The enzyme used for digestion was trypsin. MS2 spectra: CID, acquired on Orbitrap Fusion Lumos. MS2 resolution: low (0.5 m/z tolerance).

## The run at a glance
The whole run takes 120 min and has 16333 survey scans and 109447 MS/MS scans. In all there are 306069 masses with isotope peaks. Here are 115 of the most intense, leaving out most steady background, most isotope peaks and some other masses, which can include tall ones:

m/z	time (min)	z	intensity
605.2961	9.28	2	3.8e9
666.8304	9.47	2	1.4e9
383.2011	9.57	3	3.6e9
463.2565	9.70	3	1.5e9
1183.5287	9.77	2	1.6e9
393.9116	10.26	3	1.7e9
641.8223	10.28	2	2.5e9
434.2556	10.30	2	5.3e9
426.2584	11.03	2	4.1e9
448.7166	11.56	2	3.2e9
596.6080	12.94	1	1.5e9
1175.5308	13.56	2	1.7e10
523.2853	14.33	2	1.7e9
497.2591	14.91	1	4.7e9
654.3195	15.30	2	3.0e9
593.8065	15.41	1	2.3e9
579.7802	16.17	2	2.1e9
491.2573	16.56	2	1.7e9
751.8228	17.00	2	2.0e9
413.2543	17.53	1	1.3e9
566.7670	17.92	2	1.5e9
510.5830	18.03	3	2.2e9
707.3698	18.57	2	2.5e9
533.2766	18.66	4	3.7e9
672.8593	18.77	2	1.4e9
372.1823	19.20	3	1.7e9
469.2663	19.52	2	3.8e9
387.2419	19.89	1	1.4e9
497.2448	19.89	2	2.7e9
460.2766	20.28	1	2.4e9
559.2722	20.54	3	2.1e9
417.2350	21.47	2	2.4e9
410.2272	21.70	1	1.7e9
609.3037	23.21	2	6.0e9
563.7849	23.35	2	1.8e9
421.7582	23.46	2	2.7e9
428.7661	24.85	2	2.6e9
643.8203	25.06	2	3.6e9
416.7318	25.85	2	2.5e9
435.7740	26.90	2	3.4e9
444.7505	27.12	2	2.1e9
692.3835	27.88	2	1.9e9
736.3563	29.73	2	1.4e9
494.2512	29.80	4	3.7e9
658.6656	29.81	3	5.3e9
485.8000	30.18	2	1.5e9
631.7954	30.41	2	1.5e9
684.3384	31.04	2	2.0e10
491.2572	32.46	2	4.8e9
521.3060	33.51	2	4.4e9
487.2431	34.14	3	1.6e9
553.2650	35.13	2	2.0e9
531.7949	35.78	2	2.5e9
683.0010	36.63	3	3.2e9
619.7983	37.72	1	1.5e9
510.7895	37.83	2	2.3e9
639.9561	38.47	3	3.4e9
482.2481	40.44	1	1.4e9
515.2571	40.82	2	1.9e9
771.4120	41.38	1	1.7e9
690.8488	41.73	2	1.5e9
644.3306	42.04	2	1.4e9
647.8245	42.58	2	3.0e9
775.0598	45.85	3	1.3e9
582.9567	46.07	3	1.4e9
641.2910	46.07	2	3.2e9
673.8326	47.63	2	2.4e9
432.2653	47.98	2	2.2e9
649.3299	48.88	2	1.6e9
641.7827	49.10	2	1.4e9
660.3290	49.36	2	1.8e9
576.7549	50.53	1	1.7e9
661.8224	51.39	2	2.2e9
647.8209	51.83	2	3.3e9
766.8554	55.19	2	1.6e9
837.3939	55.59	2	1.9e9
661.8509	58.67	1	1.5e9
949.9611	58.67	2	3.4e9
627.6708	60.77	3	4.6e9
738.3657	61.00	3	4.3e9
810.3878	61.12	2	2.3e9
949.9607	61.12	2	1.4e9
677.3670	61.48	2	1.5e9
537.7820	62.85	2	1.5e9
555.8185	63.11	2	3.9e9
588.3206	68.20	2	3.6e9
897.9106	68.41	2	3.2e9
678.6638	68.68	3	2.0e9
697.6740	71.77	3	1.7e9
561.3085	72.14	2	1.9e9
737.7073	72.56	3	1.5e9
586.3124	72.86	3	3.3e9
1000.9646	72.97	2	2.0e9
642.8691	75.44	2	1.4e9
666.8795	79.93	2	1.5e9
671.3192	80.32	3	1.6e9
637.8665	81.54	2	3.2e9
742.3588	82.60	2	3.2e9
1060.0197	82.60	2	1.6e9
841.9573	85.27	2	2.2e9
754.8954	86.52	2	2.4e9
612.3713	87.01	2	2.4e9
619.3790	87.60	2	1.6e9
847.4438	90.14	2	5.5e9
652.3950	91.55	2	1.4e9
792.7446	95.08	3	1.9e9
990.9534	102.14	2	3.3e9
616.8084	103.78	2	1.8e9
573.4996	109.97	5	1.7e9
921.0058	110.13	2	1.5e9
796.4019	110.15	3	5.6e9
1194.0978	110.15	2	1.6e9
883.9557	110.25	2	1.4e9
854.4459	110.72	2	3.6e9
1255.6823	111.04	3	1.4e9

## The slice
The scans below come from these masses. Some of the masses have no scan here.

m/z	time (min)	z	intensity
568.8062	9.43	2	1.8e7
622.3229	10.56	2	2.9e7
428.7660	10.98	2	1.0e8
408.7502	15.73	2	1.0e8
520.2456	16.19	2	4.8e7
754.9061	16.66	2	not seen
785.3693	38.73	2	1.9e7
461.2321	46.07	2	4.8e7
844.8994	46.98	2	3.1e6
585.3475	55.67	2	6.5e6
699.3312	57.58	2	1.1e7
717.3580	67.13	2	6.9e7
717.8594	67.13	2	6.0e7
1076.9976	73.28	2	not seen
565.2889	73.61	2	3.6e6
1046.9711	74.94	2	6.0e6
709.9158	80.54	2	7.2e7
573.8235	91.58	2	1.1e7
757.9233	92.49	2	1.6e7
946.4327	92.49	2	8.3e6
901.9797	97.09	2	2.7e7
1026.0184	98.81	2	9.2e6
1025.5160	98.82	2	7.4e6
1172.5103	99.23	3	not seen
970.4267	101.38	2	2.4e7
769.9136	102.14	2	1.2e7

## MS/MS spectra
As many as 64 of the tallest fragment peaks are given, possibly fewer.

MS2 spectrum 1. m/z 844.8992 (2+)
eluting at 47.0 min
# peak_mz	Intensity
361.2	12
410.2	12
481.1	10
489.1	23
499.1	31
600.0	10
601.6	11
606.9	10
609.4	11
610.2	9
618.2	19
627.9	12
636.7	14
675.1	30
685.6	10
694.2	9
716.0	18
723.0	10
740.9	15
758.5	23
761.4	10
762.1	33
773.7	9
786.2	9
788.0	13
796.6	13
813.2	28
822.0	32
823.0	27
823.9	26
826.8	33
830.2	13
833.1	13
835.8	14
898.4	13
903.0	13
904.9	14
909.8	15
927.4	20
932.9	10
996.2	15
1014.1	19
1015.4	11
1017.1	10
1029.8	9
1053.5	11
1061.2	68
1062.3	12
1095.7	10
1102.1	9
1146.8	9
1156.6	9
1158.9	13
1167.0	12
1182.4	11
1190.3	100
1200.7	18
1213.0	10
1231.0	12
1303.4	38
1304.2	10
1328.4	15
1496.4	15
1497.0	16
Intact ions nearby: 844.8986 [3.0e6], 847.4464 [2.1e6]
Interpretation: SGQLLEC[+125.0477]ASGEQSVR (very high)
Fragment matches:
* 481.1 = b(5)-18
* 489.1 = y(4)
* 499.1 = b(5)
* 618.2 = y(5)
* 675.1 = y(6)
* 762.1 = y(7)
* 833.1 = y(8)
* 835.8 = prec-18^2
* 996.2 = b(9)-18
* 1014.1 = b(9)
* 1061.2 = y(9)
* 1062.3 = y(9) iso1
* 1182.4 = b(11)-18
* 1190.3 = y(10)
* 1303.4 = y(11)
* 1304.2 = y(11) iso1
* 1328.4 = b(12)

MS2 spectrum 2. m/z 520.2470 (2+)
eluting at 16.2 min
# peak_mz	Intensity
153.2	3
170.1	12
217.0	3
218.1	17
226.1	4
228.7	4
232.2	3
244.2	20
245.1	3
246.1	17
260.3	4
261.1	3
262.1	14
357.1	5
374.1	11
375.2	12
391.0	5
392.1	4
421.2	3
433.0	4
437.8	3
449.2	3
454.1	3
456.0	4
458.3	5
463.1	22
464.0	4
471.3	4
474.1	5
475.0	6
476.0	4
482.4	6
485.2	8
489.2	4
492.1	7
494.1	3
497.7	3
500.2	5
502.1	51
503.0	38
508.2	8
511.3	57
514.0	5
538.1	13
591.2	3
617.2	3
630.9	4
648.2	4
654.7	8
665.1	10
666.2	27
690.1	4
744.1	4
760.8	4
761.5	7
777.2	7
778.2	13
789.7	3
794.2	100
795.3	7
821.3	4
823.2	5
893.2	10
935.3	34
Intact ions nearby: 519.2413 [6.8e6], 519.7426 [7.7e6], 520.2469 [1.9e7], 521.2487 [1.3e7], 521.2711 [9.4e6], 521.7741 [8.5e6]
Interpretation: NMQQYLDK (very high)
Fragment matches:
* 218.1 = a(2)
* 246.1 = b(2)
* 262.1 = y(2)
* 374.1 = b(3)
* 375.2 = y(3)
* 463.1 = y(7)^2
* 474.1 = a(4)
* 502.1 = b(4)
* 511.3 = prec-18^2
* 538.1 = y(4)
* 665.1 = b(5)
* 666.2 = y(5)
* 778.2 = b(6)
* 794.2 = y(6)
* 795.3 = y(6) iso1
* 893.2 = b(7)

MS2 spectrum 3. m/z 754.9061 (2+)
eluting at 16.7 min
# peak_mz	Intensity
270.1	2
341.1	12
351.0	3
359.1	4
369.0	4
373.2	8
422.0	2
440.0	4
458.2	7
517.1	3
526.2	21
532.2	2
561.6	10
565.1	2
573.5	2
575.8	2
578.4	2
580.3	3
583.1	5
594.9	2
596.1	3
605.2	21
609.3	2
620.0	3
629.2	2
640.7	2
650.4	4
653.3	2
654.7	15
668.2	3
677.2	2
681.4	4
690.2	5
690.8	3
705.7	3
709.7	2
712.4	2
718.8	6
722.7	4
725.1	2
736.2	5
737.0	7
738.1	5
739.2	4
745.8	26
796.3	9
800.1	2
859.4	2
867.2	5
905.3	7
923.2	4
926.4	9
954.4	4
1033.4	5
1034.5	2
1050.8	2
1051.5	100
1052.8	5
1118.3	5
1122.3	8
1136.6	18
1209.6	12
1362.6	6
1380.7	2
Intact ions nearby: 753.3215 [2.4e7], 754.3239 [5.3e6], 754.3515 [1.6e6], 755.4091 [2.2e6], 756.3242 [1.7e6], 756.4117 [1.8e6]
Interpretation: EAVSAPSAGRPLPEK (very high)
Fragment matches:
* 359.1 = a(4)
* 369.0 = b(4)-18
* 373.2 = y(3)
* 458.2 = b(5)
* 526.2 = y(10)^2
* 561.6 = y(11)^2
* 583.1 = y(5)
* 605.2 = y(12)^2
* 654.7 = y(13)^2
* 745.8 = prec-18^2
* 796.3 = y(7)
* 926.4 = b(10)
* 954.4 = y(9)
* 1033.4 = y(10)-18
* 1051.5 = y(10)
* 1122.3 = y(11)
* 1136.6 = b(12)
* 1209.6 = y(12)
* 1362.6 = b(14)

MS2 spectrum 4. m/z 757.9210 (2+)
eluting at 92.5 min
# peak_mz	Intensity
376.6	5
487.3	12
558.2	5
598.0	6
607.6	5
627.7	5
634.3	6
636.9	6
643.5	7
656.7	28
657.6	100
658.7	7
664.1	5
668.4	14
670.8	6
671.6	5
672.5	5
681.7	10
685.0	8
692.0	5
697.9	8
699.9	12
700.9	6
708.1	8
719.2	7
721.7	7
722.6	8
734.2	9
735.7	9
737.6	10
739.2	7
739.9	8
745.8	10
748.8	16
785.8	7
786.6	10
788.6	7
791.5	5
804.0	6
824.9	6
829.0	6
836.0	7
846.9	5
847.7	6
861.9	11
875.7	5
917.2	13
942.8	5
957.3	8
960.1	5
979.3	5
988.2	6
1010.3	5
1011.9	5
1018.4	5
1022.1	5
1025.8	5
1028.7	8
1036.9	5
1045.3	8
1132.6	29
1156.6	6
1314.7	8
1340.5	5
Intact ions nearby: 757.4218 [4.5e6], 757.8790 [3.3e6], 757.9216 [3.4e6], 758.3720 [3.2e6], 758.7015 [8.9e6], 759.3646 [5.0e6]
Interpretation: LGIVSQMDLAQAIR (very high)
Fragment matches:
* 487.3 = y(4)
* 558.2 = y(5)
* 748.8 = prec-18^2
* 786.6 = y(7)
* 917.2 = y(8)
* 957.3 = b(9)
* 1045.3 = y(9)
* 1132.6 = y(10)
* 1156.6 = b(11)

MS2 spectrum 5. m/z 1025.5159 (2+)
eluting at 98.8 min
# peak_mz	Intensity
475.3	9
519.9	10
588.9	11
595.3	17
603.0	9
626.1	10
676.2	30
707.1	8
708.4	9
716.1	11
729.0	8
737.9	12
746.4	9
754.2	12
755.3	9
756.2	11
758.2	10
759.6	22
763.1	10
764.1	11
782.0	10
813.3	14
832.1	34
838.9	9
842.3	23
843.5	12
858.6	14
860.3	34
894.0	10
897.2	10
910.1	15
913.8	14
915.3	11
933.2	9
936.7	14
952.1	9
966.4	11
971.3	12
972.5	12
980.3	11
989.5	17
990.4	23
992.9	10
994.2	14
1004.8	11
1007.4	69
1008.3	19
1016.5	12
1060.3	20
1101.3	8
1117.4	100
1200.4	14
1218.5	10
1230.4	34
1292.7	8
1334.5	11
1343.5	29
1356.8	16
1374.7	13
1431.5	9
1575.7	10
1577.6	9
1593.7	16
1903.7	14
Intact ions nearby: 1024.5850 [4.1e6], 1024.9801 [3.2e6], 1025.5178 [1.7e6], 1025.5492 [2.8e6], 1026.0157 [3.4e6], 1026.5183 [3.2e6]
Interpretation: AQSVASYLLGC[+125.0477]GVSNSQIK (very high)
Fragment matches:
* 676.2 = y(6)
* 707.1 = b(7)
* 758.2 = y(7)-17
* 832.1 = y(8)
* 915.3 = b(9)-18
* 990.4 = b(10)
* 1016.5 = prec-18^2
* 1060.3 = y(9)
* 1117.4 = y(10)
* 1200.4 = b(11)-18
* 1218.5 = b(11)
* 1230.4 = y(11)
* 1343.5 = y(12)
* 1575.7 = b(15) or y(14)-18
* 1593.7 = y(14)
* 1903.7 = b(18)

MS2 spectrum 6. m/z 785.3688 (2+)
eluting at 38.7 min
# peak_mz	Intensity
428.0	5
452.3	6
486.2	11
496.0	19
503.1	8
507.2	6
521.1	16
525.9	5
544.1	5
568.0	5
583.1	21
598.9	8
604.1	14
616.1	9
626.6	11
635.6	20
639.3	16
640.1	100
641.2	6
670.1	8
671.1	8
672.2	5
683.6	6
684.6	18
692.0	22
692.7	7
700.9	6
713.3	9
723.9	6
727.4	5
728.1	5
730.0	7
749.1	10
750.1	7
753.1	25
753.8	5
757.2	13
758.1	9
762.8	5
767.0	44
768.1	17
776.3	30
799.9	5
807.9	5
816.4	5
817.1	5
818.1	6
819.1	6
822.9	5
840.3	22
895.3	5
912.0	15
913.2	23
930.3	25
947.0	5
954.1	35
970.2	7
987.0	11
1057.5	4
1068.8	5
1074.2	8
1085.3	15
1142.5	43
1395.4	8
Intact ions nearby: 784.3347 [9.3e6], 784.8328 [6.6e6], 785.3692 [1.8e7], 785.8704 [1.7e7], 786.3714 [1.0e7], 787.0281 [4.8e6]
Interpretation: GELQGMNSIGSGYTR (very high)
Fragment matches:
* 428.0 = b(4)
* 496.0 = y(4)
* 583.1 = y(5)
* 616.1 = b(6)
* 626.6 = y(12)-18^2
* 635.6 = y(12)^2
* 640.1 = y(6)
* 641.2 = y(6) iso1
* 692.0 = y(13)^2
* 730.0 = b(7)
* 753.1 = y(7)
* 757.2 = y(14)^2
* 776.3 = prec-18^2
* 817.1 = b(8)
* 840.3 = y(8)
* 913.2 = b(9)-17
* 930.3 = b(9)
* 954.1 = y(9)
* 970.2 = b(10)-17
* 1074.2 = b(11)
* 1085.3 = y(10)
* 1142.5 = y(11)
* 1395.4 = b(14)

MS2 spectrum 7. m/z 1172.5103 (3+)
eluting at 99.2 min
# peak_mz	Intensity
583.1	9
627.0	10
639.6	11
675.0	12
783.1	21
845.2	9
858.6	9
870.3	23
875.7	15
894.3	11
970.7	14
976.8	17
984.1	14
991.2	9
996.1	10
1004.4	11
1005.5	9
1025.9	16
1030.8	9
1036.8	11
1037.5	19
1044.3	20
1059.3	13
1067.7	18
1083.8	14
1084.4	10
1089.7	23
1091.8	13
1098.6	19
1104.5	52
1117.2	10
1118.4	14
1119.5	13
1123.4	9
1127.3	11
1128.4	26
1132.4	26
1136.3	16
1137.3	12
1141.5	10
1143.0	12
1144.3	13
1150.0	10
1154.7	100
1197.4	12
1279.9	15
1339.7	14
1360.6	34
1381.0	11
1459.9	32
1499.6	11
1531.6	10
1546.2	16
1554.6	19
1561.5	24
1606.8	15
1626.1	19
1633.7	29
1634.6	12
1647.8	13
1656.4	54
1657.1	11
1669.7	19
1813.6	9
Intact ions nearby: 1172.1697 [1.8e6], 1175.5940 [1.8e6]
Interpretation: unknown

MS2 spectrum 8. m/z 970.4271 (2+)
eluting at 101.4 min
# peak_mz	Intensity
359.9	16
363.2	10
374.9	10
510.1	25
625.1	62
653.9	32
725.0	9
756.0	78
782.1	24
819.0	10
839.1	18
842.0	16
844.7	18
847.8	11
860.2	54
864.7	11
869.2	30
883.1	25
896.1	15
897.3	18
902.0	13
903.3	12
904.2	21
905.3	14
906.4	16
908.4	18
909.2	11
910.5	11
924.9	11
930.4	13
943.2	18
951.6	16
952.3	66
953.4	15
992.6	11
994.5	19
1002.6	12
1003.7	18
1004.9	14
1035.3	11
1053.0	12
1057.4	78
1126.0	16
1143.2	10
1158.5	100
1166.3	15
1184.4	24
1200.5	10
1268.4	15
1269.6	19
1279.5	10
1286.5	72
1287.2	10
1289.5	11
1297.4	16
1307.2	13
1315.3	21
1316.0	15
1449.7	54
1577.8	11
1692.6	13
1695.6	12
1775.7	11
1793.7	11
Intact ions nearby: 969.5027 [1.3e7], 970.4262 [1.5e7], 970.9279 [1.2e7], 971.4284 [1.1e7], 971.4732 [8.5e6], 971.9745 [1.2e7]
Interpretation: not identified

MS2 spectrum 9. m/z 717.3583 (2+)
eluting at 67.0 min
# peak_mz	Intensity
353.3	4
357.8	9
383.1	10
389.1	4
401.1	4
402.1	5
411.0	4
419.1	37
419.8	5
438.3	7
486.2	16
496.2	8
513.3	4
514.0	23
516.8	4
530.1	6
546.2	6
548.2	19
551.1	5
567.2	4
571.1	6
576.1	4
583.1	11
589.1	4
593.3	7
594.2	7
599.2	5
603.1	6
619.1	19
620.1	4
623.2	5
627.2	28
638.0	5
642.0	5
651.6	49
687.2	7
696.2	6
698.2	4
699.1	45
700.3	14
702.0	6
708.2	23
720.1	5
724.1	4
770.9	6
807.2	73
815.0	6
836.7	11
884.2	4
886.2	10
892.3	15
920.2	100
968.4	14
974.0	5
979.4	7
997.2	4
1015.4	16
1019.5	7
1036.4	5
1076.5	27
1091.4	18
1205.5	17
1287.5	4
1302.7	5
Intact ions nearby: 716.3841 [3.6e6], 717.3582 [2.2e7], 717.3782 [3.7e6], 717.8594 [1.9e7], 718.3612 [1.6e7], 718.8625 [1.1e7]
Interpretation: MPEGVLSTAEPFR (very high)
Fragment matches:
* 357.8 = b(3)
* 401.1 = y(3)-18
* 402.1 = y(3)-17
* 419.1 = y(3)
* 486.2 = a(5)
* 496.2 = b(5)-18
* 514.0 = b(5)
* 548.2 = y(4)
* 599.2 = a(6)
* 619.1 = y(5)
* 620.1 = y(5) iso1
* 627.2 = b(6)
* 651.6 = y(12)^2
* 696.2 = b(7)-18
* 708.2 = prec-18^2
* 720.1 = y(6)
* 807.2 = y(7)
* 886.2 = b(9)
* 920.2 = y(8)
* 997.2 = b(10)-18
* 1015.4 = b(10)
* 1019.5 = y(9)
* 1076.5 = y(10)
* 1205.5 = y(11)
* 1302.7 = y(12)

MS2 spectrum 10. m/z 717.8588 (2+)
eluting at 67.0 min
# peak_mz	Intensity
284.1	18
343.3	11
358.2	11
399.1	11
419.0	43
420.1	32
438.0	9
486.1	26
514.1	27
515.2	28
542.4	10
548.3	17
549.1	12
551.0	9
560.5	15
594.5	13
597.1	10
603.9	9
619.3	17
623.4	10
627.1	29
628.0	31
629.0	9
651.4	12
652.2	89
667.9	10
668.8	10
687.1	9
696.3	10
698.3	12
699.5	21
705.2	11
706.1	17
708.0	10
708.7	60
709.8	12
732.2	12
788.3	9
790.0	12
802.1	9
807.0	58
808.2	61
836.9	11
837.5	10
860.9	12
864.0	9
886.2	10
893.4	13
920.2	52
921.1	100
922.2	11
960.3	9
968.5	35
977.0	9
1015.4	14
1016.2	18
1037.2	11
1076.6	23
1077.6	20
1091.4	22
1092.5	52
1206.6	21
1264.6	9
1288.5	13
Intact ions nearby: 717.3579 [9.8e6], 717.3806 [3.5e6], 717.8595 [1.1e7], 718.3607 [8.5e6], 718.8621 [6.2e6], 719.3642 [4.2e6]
Interpretation: MPEGVLSTAEPFR with an M+1 precursor (very high)
Fragment matches:
* 419.0 = y(3)
* 486.1 = a(5)
* 514.1 = b(5)
* 548.3 = y(4)
* 619.3 = y(5)
* 627.1 = b(6)
* 652.2 = y(12)^2
* 696.3 = b(7)-18
* 807.0 = y(7)
* 886.2 = b(9)
* 920.2 = y(8)
* 1015.4 = b(10)

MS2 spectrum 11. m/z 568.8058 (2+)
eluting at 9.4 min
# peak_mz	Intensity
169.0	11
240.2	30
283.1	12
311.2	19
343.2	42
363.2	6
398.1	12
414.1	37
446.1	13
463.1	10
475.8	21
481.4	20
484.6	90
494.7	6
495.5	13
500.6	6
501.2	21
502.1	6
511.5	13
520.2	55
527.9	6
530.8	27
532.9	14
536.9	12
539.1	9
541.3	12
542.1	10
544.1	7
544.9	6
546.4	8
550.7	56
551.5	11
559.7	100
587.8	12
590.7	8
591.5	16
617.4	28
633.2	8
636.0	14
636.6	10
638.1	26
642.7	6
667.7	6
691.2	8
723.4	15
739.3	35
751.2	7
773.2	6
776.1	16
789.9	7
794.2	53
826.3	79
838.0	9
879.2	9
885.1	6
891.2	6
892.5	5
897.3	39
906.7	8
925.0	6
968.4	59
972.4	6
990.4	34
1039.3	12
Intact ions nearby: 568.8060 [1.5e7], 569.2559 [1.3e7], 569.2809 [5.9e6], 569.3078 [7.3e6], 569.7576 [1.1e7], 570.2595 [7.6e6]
Interpretation: PAAASTHSAPVK (very high)
Fragment matches:
* 169.0 = b(2)
* 240.2 = b(3)
* 283.1 = a(4)
* 311.2 = b(4)
* 343.2 = y(3)
* 398.1 = b(5)
* 414.1 = y(4)
* 446.1 = b(10)^2
* 484.6 = y(10)^2
* 501.2 = y(5)
* 502.1 = y(5) iso1
* 520.2 = y(11)^2
* 559.7 = prec-18^2
* 638.1 = y(6)
* 723.4 = b(8)
* 739.3 = y(7)
* 776.1 = b(9)-18
* 794.2 = b(9)
* 826.3 = y(8)
* 879.2 = y(9)-18
* 891.2 = b(10)
* 897.3 = y(9)
* 968.4 = y(10)
* 972.4 = b(11)-18
* 990.4 = b(11)
* 1039.3 = y(11)

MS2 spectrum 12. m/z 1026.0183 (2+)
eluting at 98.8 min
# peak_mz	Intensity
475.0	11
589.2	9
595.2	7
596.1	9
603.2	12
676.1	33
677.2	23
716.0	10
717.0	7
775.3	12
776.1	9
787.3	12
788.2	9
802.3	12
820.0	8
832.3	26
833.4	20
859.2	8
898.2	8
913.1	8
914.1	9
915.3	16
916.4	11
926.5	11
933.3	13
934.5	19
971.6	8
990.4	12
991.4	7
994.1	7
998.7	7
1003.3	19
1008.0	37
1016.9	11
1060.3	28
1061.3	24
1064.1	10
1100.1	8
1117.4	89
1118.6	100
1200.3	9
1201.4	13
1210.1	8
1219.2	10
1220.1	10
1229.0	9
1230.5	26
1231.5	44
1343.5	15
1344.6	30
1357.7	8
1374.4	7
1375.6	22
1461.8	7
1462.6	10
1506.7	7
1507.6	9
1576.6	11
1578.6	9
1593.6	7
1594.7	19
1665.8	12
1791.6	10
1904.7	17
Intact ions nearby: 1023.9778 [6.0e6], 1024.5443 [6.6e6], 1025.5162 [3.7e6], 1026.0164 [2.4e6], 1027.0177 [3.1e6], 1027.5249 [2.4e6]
Interpretation: AQSVASYLLGC[+125.0477]GVSNSQIK with an M+1 precursor (high) or AQSVASYLLGC[+125.0477]GVSN[+0.9840]SQIK (very low)
Fragment matches under the best match:
* 475.0 = y(4)
* 589.2 = y(5)
* 676.1 = y(6)
* 775.3 = y(7)
* 802.3 = b(8)-18
* 832.3 = y(8)
* 915.3 = b(9)-18
* 933.3 = b(9)
* 990.4 = b(10)
* 991.4 = b(10) iso1
* 1060.3 = y(9)
* 1117.4 = y(10)
* 1201.4 = b(11)-17
* 1230.5 = y(11)
* 1343.5 = y(12)
* 1374.4 = b(13)
* 1506.7 = y(13)
* 1576.6 = y(14)-17
* 1593.6 = y(14)

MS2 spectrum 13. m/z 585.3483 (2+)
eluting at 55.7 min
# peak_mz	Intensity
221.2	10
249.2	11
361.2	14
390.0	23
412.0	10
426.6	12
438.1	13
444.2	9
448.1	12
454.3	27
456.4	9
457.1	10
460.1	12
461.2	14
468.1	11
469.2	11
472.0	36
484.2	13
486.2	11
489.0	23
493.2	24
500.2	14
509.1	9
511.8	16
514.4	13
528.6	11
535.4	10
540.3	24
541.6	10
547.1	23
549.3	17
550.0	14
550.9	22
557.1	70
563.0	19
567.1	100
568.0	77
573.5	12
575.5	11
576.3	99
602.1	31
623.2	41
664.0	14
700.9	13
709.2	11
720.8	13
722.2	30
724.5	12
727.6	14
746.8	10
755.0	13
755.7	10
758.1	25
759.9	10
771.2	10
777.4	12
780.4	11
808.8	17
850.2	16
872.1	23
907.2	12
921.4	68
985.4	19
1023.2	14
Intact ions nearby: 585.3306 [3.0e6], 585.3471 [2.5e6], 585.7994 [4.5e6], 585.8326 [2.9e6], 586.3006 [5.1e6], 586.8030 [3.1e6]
Interpretation: ALLNGVLVQDK (very high)
Fragment matches:
* 390.0 = y(3)
* 412.0 = b(4)
* 472.0 = y(4)-17
* 489.0 = y(4)
* 493.2 = y(9)^2
* 576.3 = prec-18^2
* 602.1 = y(5)
* 758.1 = y(7)
* 780.4 = b(8)
* 985.4 = y(9)

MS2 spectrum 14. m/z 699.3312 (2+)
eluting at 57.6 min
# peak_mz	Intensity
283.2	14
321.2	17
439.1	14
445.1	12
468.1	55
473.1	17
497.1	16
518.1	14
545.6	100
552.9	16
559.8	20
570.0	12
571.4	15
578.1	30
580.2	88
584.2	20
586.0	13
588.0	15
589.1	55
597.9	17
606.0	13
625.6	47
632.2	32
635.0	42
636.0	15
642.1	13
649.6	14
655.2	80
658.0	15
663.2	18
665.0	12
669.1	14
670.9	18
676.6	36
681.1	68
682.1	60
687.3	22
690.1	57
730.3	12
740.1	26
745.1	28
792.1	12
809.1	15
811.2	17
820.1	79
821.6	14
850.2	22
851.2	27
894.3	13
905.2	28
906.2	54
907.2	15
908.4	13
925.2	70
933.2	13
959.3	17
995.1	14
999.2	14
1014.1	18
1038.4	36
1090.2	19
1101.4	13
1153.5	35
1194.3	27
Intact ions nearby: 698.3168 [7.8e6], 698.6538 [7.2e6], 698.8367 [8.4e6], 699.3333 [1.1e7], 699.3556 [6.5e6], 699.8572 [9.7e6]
Interpretation: FPDINASVDYEK (high)
Fragment matches:
* 439.1 = y(3)
* 445.1 = a(4)
* 473.1 = b(4)
* 570.0 = b(5)-17
* 625.6 = y(11)^2
* 658.0 = b(6)
* 690.1 = prec-18^2
* 740.1 = y(6)
* 745.1 = b(7)
* 811.2 = y(7)
* 925.2 = y(8)
* 959.3 = b(9)
* 1038.4 = y(9)
* 1153.5 = y(10)

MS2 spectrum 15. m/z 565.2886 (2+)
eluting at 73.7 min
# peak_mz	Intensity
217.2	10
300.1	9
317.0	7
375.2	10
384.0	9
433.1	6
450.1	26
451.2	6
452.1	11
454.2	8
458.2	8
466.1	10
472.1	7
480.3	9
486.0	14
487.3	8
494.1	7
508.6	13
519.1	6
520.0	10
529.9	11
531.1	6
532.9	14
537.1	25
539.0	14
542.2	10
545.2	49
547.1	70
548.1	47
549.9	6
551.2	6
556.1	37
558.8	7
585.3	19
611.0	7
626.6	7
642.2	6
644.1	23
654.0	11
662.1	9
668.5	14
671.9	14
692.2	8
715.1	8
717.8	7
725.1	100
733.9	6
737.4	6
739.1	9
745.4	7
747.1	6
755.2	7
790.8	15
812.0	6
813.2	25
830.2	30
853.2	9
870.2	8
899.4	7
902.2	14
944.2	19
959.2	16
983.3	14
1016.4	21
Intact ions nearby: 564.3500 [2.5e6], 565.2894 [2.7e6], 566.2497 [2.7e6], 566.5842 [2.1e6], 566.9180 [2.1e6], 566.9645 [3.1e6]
Interpretation: LGEWVGLC[+125.0477]K (very high)
Fragment matches:
* 300.1 = b(3)
* 375.2 = y(2)
* 480.3 = y(7)^2
* 486.0 = b(4)
* 508.6 = y(8)^2
* 545.2 = y(4)
* 556.1 = prec-18^2
* 585.3 = b(5)
* 642.2 = b(6)
* 644.1 = y(5)
* 737.4 = b(7)-18
* 755.2 = b(7)
* 813.2 = y(6)-17
* 830.2 = y(6)
* 959.2 = y(7)
* 983.3 = b(8)
* 1016.4 = y(8)

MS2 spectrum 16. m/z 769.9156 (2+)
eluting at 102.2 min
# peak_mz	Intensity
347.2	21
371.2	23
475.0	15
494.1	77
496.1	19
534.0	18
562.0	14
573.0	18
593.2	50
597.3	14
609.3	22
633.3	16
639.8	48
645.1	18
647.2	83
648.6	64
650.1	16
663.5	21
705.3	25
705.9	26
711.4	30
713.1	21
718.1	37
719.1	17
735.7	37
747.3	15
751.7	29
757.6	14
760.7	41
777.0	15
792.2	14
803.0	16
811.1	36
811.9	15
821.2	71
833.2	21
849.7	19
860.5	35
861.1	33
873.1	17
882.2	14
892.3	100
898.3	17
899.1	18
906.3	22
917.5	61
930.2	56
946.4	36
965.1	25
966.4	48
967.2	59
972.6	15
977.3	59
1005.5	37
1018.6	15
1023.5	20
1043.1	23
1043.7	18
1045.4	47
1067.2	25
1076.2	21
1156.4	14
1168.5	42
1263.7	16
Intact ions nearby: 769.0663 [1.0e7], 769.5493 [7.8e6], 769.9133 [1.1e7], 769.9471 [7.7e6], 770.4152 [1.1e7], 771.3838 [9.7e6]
Interpretation: IEQYIADIVFATR (very high)
Fragment matches:
* 347.2 = y(3)
* 371.2 = b(3)
* 494.1 = y(4)
* 534.0 = b(4)
* 593.2 = y(5)
* 647.2 = b(5)
* 718.1 = b(6)
* 719.1 = b(6) iso1
* 760.7 = prec-18^2
* 821.2 = y(7)
* 833.2 = b(7)
* 892.3 = y(8)
* 946.4 = b(8)
* 1005.5 = y(9)
* 1045.4 = b(9)
* 1168.5 = y(10)
* 1263.7 = b(11)

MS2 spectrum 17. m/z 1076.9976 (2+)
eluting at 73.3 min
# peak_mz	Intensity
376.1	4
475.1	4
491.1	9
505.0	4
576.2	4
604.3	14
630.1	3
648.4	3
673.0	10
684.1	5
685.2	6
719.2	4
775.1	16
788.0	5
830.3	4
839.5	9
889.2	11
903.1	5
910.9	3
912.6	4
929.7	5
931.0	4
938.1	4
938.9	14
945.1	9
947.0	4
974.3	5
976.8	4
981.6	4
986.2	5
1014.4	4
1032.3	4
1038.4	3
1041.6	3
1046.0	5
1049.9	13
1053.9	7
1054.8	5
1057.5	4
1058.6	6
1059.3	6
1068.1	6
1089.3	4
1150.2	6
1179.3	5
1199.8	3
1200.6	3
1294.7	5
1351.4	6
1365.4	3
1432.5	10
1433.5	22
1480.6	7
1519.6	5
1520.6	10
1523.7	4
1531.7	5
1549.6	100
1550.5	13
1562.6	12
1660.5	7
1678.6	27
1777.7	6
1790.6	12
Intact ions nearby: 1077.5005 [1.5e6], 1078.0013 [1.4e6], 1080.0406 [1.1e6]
Interpretation: IYVVEPTGDFEDDPNVTDK (very high)
Fragment matches:
* 376.1 = b(3)
* 475.1 = b(4)
* 576.2 = y(5)
* 604.3 = b(5)
* 775.1 = y(14)^2
* 889.2 = y(16)^2
* 938.9 = y(17)^2
* 974.3 = b(9)
* 1014.4 = y(9)-18
* 1032.3 = y(9)
* 1068.1 = prec-18^2
* 1179.3 = y(10)
* 1351.4 = y(12)
* 1365.4 = b(12)
* 1480.6 = b(13)
* 1531.7 = y(14)-18
* 1549.6 = y(14)
* 1550.5 = y(14) iso1
* 1678.6 = y(15)
* 1777.7 = y(16)
* 1790.6 = b(16)

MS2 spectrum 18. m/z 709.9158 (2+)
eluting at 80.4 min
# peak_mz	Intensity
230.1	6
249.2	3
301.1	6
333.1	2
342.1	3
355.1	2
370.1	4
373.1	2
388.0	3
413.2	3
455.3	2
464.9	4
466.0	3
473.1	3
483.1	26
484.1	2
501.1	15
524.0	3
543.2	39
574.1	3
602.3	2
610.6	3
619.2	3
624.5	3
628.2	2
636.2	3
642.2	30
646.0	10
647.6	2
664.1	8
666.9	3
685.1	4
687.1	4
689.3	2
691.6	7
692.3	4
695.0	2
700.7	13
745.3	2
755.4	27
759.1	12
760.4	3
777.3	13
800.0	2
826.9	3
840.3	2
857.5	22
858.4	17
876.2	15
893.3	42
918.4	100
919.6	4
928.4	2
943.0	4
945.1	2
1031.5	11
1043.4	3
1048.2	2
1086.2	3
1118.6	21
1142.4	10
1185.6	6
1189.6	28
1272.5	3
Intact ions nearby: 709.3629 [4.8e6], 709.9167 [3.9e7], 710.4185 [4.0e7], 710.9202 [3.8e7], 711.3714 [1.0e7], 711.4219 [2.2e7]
Interpretation: TQASIYIVPIVSK (very high)
Fragment matches:
* 301.1 = b(3)
* 333.1 = y(3)
* 370.1 = b(4)-18
* 388.0 = b(4)
* 473.1 = a(5)
* 483.1 = b(5)-18
* 501.1 = b(5)
* 543.2 = y(5)
* 636.2 = a(6)
* 642.2 = y(6)
* 664.1 = b(6)
* 700.7 = prec-18^2
* 755.4 = y(7)
* 777.3 = b(7)
* 876.2 = b(8)
* 918.4 = y(8)
* 919.6 = y(8) iso1
* 1031.5 = y(9)
* 1118.6 = y(10)
* 1185.6 = b(11)
* 1189.6 = y(11)
* 1272.5 = b(12)

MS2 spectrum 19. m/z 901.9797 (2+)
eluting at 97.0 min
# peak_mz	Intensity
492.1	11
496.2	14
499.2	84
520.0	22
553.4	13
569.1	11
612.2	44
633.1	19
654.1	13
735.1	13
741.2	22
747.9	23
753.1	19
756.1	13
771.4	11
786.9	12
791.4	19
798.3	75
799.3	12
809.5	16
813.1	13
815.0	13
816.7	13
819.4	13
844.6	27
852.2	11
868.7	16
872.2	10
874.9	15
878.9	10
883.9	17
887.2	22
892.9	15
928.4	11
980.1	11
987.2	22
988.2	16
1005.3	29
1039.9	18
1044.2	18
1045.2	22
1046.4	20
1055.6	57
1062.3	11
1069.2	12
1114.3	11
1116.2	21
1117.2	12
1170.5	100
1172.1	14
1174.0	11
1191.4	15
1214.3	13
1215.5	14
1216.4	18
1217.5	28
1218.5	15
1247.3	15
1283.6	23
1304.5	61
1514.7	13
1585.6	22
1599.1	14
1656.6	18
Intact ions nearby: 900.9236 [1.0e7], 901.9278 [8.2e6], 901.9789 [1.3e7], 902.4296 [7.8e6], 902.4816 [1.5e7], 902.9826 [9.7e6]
Interpretation: IENYIDGVTGELPLAAK (very high)
Fragment matches:
* 492.1 = a(4)
* 499.2 = y(5)
* 520.0 = b(4)
* 612.2 = y(6)
* 633.1 = b(5)
* 741.2 = y(7)
* 798.3 = y(8)
* 799.3 = y(8) iso1
* 887.2 = b(8)-17
* 892.9 = prec-18^2
* 987.2 = b(9)-18
* 988.2 = b(9)-18 iso1
* 1005.3 = b(9)
* 1044.2 = b(10)-18
* 1045.2 = b(10)-17
* 1055.6 = y(11)
* 1062.3 = b(10)
* 1170.5 = y(12)
* 1191.4 = b(11)
* 1283.6 = y(13)
* 1304.5 = b(12)
* 1514.7 = b(14)
* 1585.6 = b(15)
* 1656.6 = b(16)

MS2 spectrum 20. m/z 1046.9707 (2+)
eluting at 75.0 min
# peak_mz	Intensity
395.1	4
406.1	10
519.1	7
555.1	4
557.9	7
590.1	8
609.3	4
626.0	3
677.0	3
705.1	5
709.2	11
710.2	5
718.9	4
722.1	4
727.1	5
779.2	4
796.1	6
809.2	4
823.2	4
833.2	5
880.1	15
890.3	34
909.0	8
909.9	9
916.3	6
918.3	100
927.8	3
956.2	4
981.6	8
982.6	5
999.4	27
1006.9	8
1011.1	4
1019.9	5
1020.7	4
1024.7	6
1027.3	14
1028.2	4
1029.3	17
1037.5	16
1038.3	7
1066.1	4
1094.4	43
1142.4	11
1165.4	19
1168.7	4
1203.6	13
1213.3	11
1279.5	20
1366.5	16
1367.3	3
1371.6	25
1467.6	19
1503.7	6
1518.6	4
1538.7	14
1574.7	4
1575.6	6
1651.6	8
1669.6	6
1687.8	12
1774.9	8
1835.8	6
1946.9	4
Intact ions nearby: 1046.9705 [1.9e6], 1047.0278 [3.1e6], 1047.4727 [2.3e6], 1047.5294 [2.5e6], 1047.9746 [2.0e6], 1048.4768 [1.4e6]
Interpretation: QEPYGFGTADFGNGGSIYGR (very high)
Fragment matches:
* 395.1 = y(3)
* 557.9 = b(5)-17
* 705.1 = b(6)-17
* 709.2 = y(7)
* 710.2 = y(7) iso1
* 722.1 = b(6)
* 779.2 = b(7)
* 823.2 = y(8)
* 880.1 = b(8) or y(9)
* 918.3 = y(18)^2
* 1027.3 = y(10)
* 1028.2 = y(10) iso1
* 1037.5 = prec-18^2
* 1066.1 = b(10)
* 1142.4 = y(11)
* 1213.3 = y(12) or b(11)
* 1366.5 = b(13)-18
* 1518.6 = y(15)
* 1575.6 = y(16)
* 1835.8 = y(18)

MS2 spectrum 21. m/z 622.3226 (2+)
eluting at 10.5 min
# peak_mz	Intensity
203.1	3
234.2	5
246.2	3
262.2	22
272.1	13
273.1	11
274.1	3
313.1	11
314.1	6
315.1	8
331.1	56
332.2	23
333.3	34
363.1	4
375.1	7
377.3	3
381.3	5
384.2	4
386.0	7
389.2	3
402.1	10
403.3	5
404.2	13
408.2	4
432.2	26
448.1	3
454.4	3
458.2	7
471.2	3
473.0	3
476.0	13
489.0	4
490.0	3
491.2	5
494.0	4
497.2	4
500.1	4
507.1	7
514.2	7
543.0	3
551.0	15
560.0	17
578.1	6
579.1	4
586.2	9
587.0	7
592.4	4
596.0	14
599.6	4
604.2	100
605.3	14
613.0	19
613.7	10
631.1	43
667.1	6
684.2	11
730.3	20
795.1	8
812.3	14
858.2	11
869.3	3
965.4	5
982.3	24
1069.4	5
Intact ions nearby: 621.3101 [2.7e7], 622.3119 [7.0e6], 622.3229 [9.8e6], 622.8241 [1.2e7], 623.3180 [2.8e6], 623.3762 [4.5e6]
Interpretation: AANEQVAQGISR (very high)
Fragment matches:
* 262.2 = y(2)
* 375.1 = y(3)
* 386.0 = b(4)
* 432.2 = y(4)
* 497.2 = b(5)-17
* 514.2 = b(5)
* 543.0 = y(5)-17
* 551.0 = y(10)^2
* 560.0 = y(5)
* 631.1 = y(6)
* 667.1 = b(7)-17
* 684.2 = b(7)
* 730.3 = y(7)
* 795.1 = b(8)-17
* 812.3 = b(8)
* 858.2 = y(8)
* 869.3 = b(9)
* 965.4 = b(10)-17
* 982.3 = b(10)
* 1069.4 = b(11)

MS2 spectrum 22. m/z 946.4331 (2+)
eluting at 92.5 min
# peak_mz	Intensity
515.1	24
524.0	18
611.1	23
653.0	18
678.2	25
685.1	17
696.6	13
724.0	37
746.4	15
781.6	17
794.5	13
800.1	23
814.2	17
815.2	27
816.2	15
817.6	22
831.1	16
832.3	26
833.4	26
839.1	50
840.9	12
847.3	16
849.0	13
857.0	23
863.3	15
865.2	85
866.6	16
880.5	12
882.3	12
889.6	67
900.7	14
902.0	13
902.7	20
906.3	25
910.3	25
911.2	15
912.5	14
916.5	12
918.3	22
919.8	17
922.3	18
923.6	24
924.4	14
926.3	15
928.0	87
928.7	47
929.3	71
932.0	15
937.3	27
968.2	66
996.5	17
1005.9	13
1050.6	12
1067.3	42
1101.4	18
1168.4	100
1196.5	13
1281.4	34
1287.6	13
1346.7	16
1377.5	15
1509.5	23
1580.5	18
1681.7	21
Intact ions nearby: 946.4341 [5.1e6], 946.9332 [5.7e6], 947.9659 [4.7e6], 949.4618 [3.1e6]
Interpretation: IPTAC[+125.0477]ITVEDAEMMSR (very high)
Fragment matches:
* 524.0 = y(4)
* 611.1 = b(5)
* 653.0 = y(5)
* 724.0 = y(6)
* 839.1 = y(7)
* 889.6 = y(15)^2
* 906.3 = b(8)-18
* 924.4 = b(8)
* 937.3 = prec-18^2
* 968.2 = y(8)
* 1067.3 = y(9)
* 1168.4 = y(10) or b(10)
* 1281.4 = y(11)
* 1509.5 = y(12)
* 1580.5 = y(13)
* 1681.7 = y(14)

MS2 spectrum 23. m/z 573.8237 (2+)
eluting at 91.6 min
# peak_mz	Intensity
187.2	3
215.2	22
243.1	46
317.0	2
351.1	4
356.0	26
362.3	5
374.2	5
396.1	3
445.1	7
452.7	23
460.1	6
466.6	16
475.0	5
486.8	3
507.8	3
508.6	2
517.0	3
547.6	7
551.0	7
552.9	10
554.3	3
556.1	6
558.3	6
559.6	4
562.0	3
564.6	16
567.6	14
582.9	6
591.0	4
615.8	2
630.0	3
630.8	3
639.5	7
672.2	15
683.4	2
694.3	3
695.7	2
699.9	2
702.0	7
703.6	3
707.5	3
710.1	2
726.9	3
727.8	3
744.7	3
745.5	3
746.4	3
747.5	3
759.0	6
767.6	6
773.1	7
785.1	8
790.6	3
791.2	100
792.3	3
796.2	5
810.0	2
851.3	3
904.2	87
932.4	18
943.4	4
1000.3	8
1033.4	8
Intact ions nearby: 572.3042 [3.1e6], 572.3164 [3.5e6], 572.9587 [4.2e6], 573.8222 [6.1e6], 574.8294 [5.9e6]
Interpretation: IELPTELFGK (very high)
Fragment matches:
* 215.2 = a(2)
* 243.1 = b(2)
* 351.1 = y(3)
* 356.0 = b(3)
* 452.7 = y(8)^2
* 554.3 = b(5)
* 564.6 = prec-18^2
* 683.4 = b(6)
* 694.3 = y(6)
* 791.2 = y(7)
* 792.3 = y(7) iso1
* 796.2 = b(7)
* 904.2 = y(8)
* 943.4 = b(8)
* 1000.3 = b(9)
* 1033.4 = y(9)

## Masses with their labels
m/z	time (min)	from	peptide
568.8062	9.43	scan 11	PAAASTHSAPVK
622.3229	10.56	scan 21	AANEQVAQGISR
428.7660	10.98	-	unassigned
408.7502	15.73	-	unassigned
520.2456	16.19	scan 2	NMQQYLDK
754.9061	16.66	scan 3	EAVSAPSAGRPLPEK
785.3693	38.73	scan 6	GELQGMNSIGSGYTR
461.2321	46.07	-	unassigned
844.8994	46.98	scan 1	SGQLLEC[+125.0477]ASGEQSVR
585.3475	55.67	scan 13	ALLNGVLVQDK
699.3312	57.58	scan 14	FPDINASVDYEK
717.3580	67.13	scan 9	MPEGVLSTAEPFR
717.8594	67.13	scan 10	MPEGVLSTAEPFR with an M+1 precursor
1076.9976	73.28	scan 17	IYVVEPTGDFEDDPNVTDK
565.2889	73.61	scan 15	LGEWVGLC[+125.0477]K
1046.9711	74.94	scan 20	QEPYGFGTADFGNGGSIYGR
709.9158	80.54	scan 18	TQASIYIVPIVSK
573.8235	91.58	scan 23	IELPTELFGK
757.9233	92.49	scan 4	LGIVSQMDLAQAIR
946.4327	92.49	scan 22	IPTAC[+125.0477]ITVEDAEMMSR
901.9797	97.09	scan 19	IENYIDGVTGELPLAAK
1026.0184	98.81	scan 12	AQSVASYLLGC[+125.0477]GVSNSQIK with an M+1 precursor
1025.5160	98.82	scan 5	AQSVASYLLGC[+125.0477]GVSNSQIK
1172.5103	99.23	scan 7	unassigned
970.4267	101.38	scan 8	unassigned
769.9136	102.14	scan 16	IEQYIADIVFATR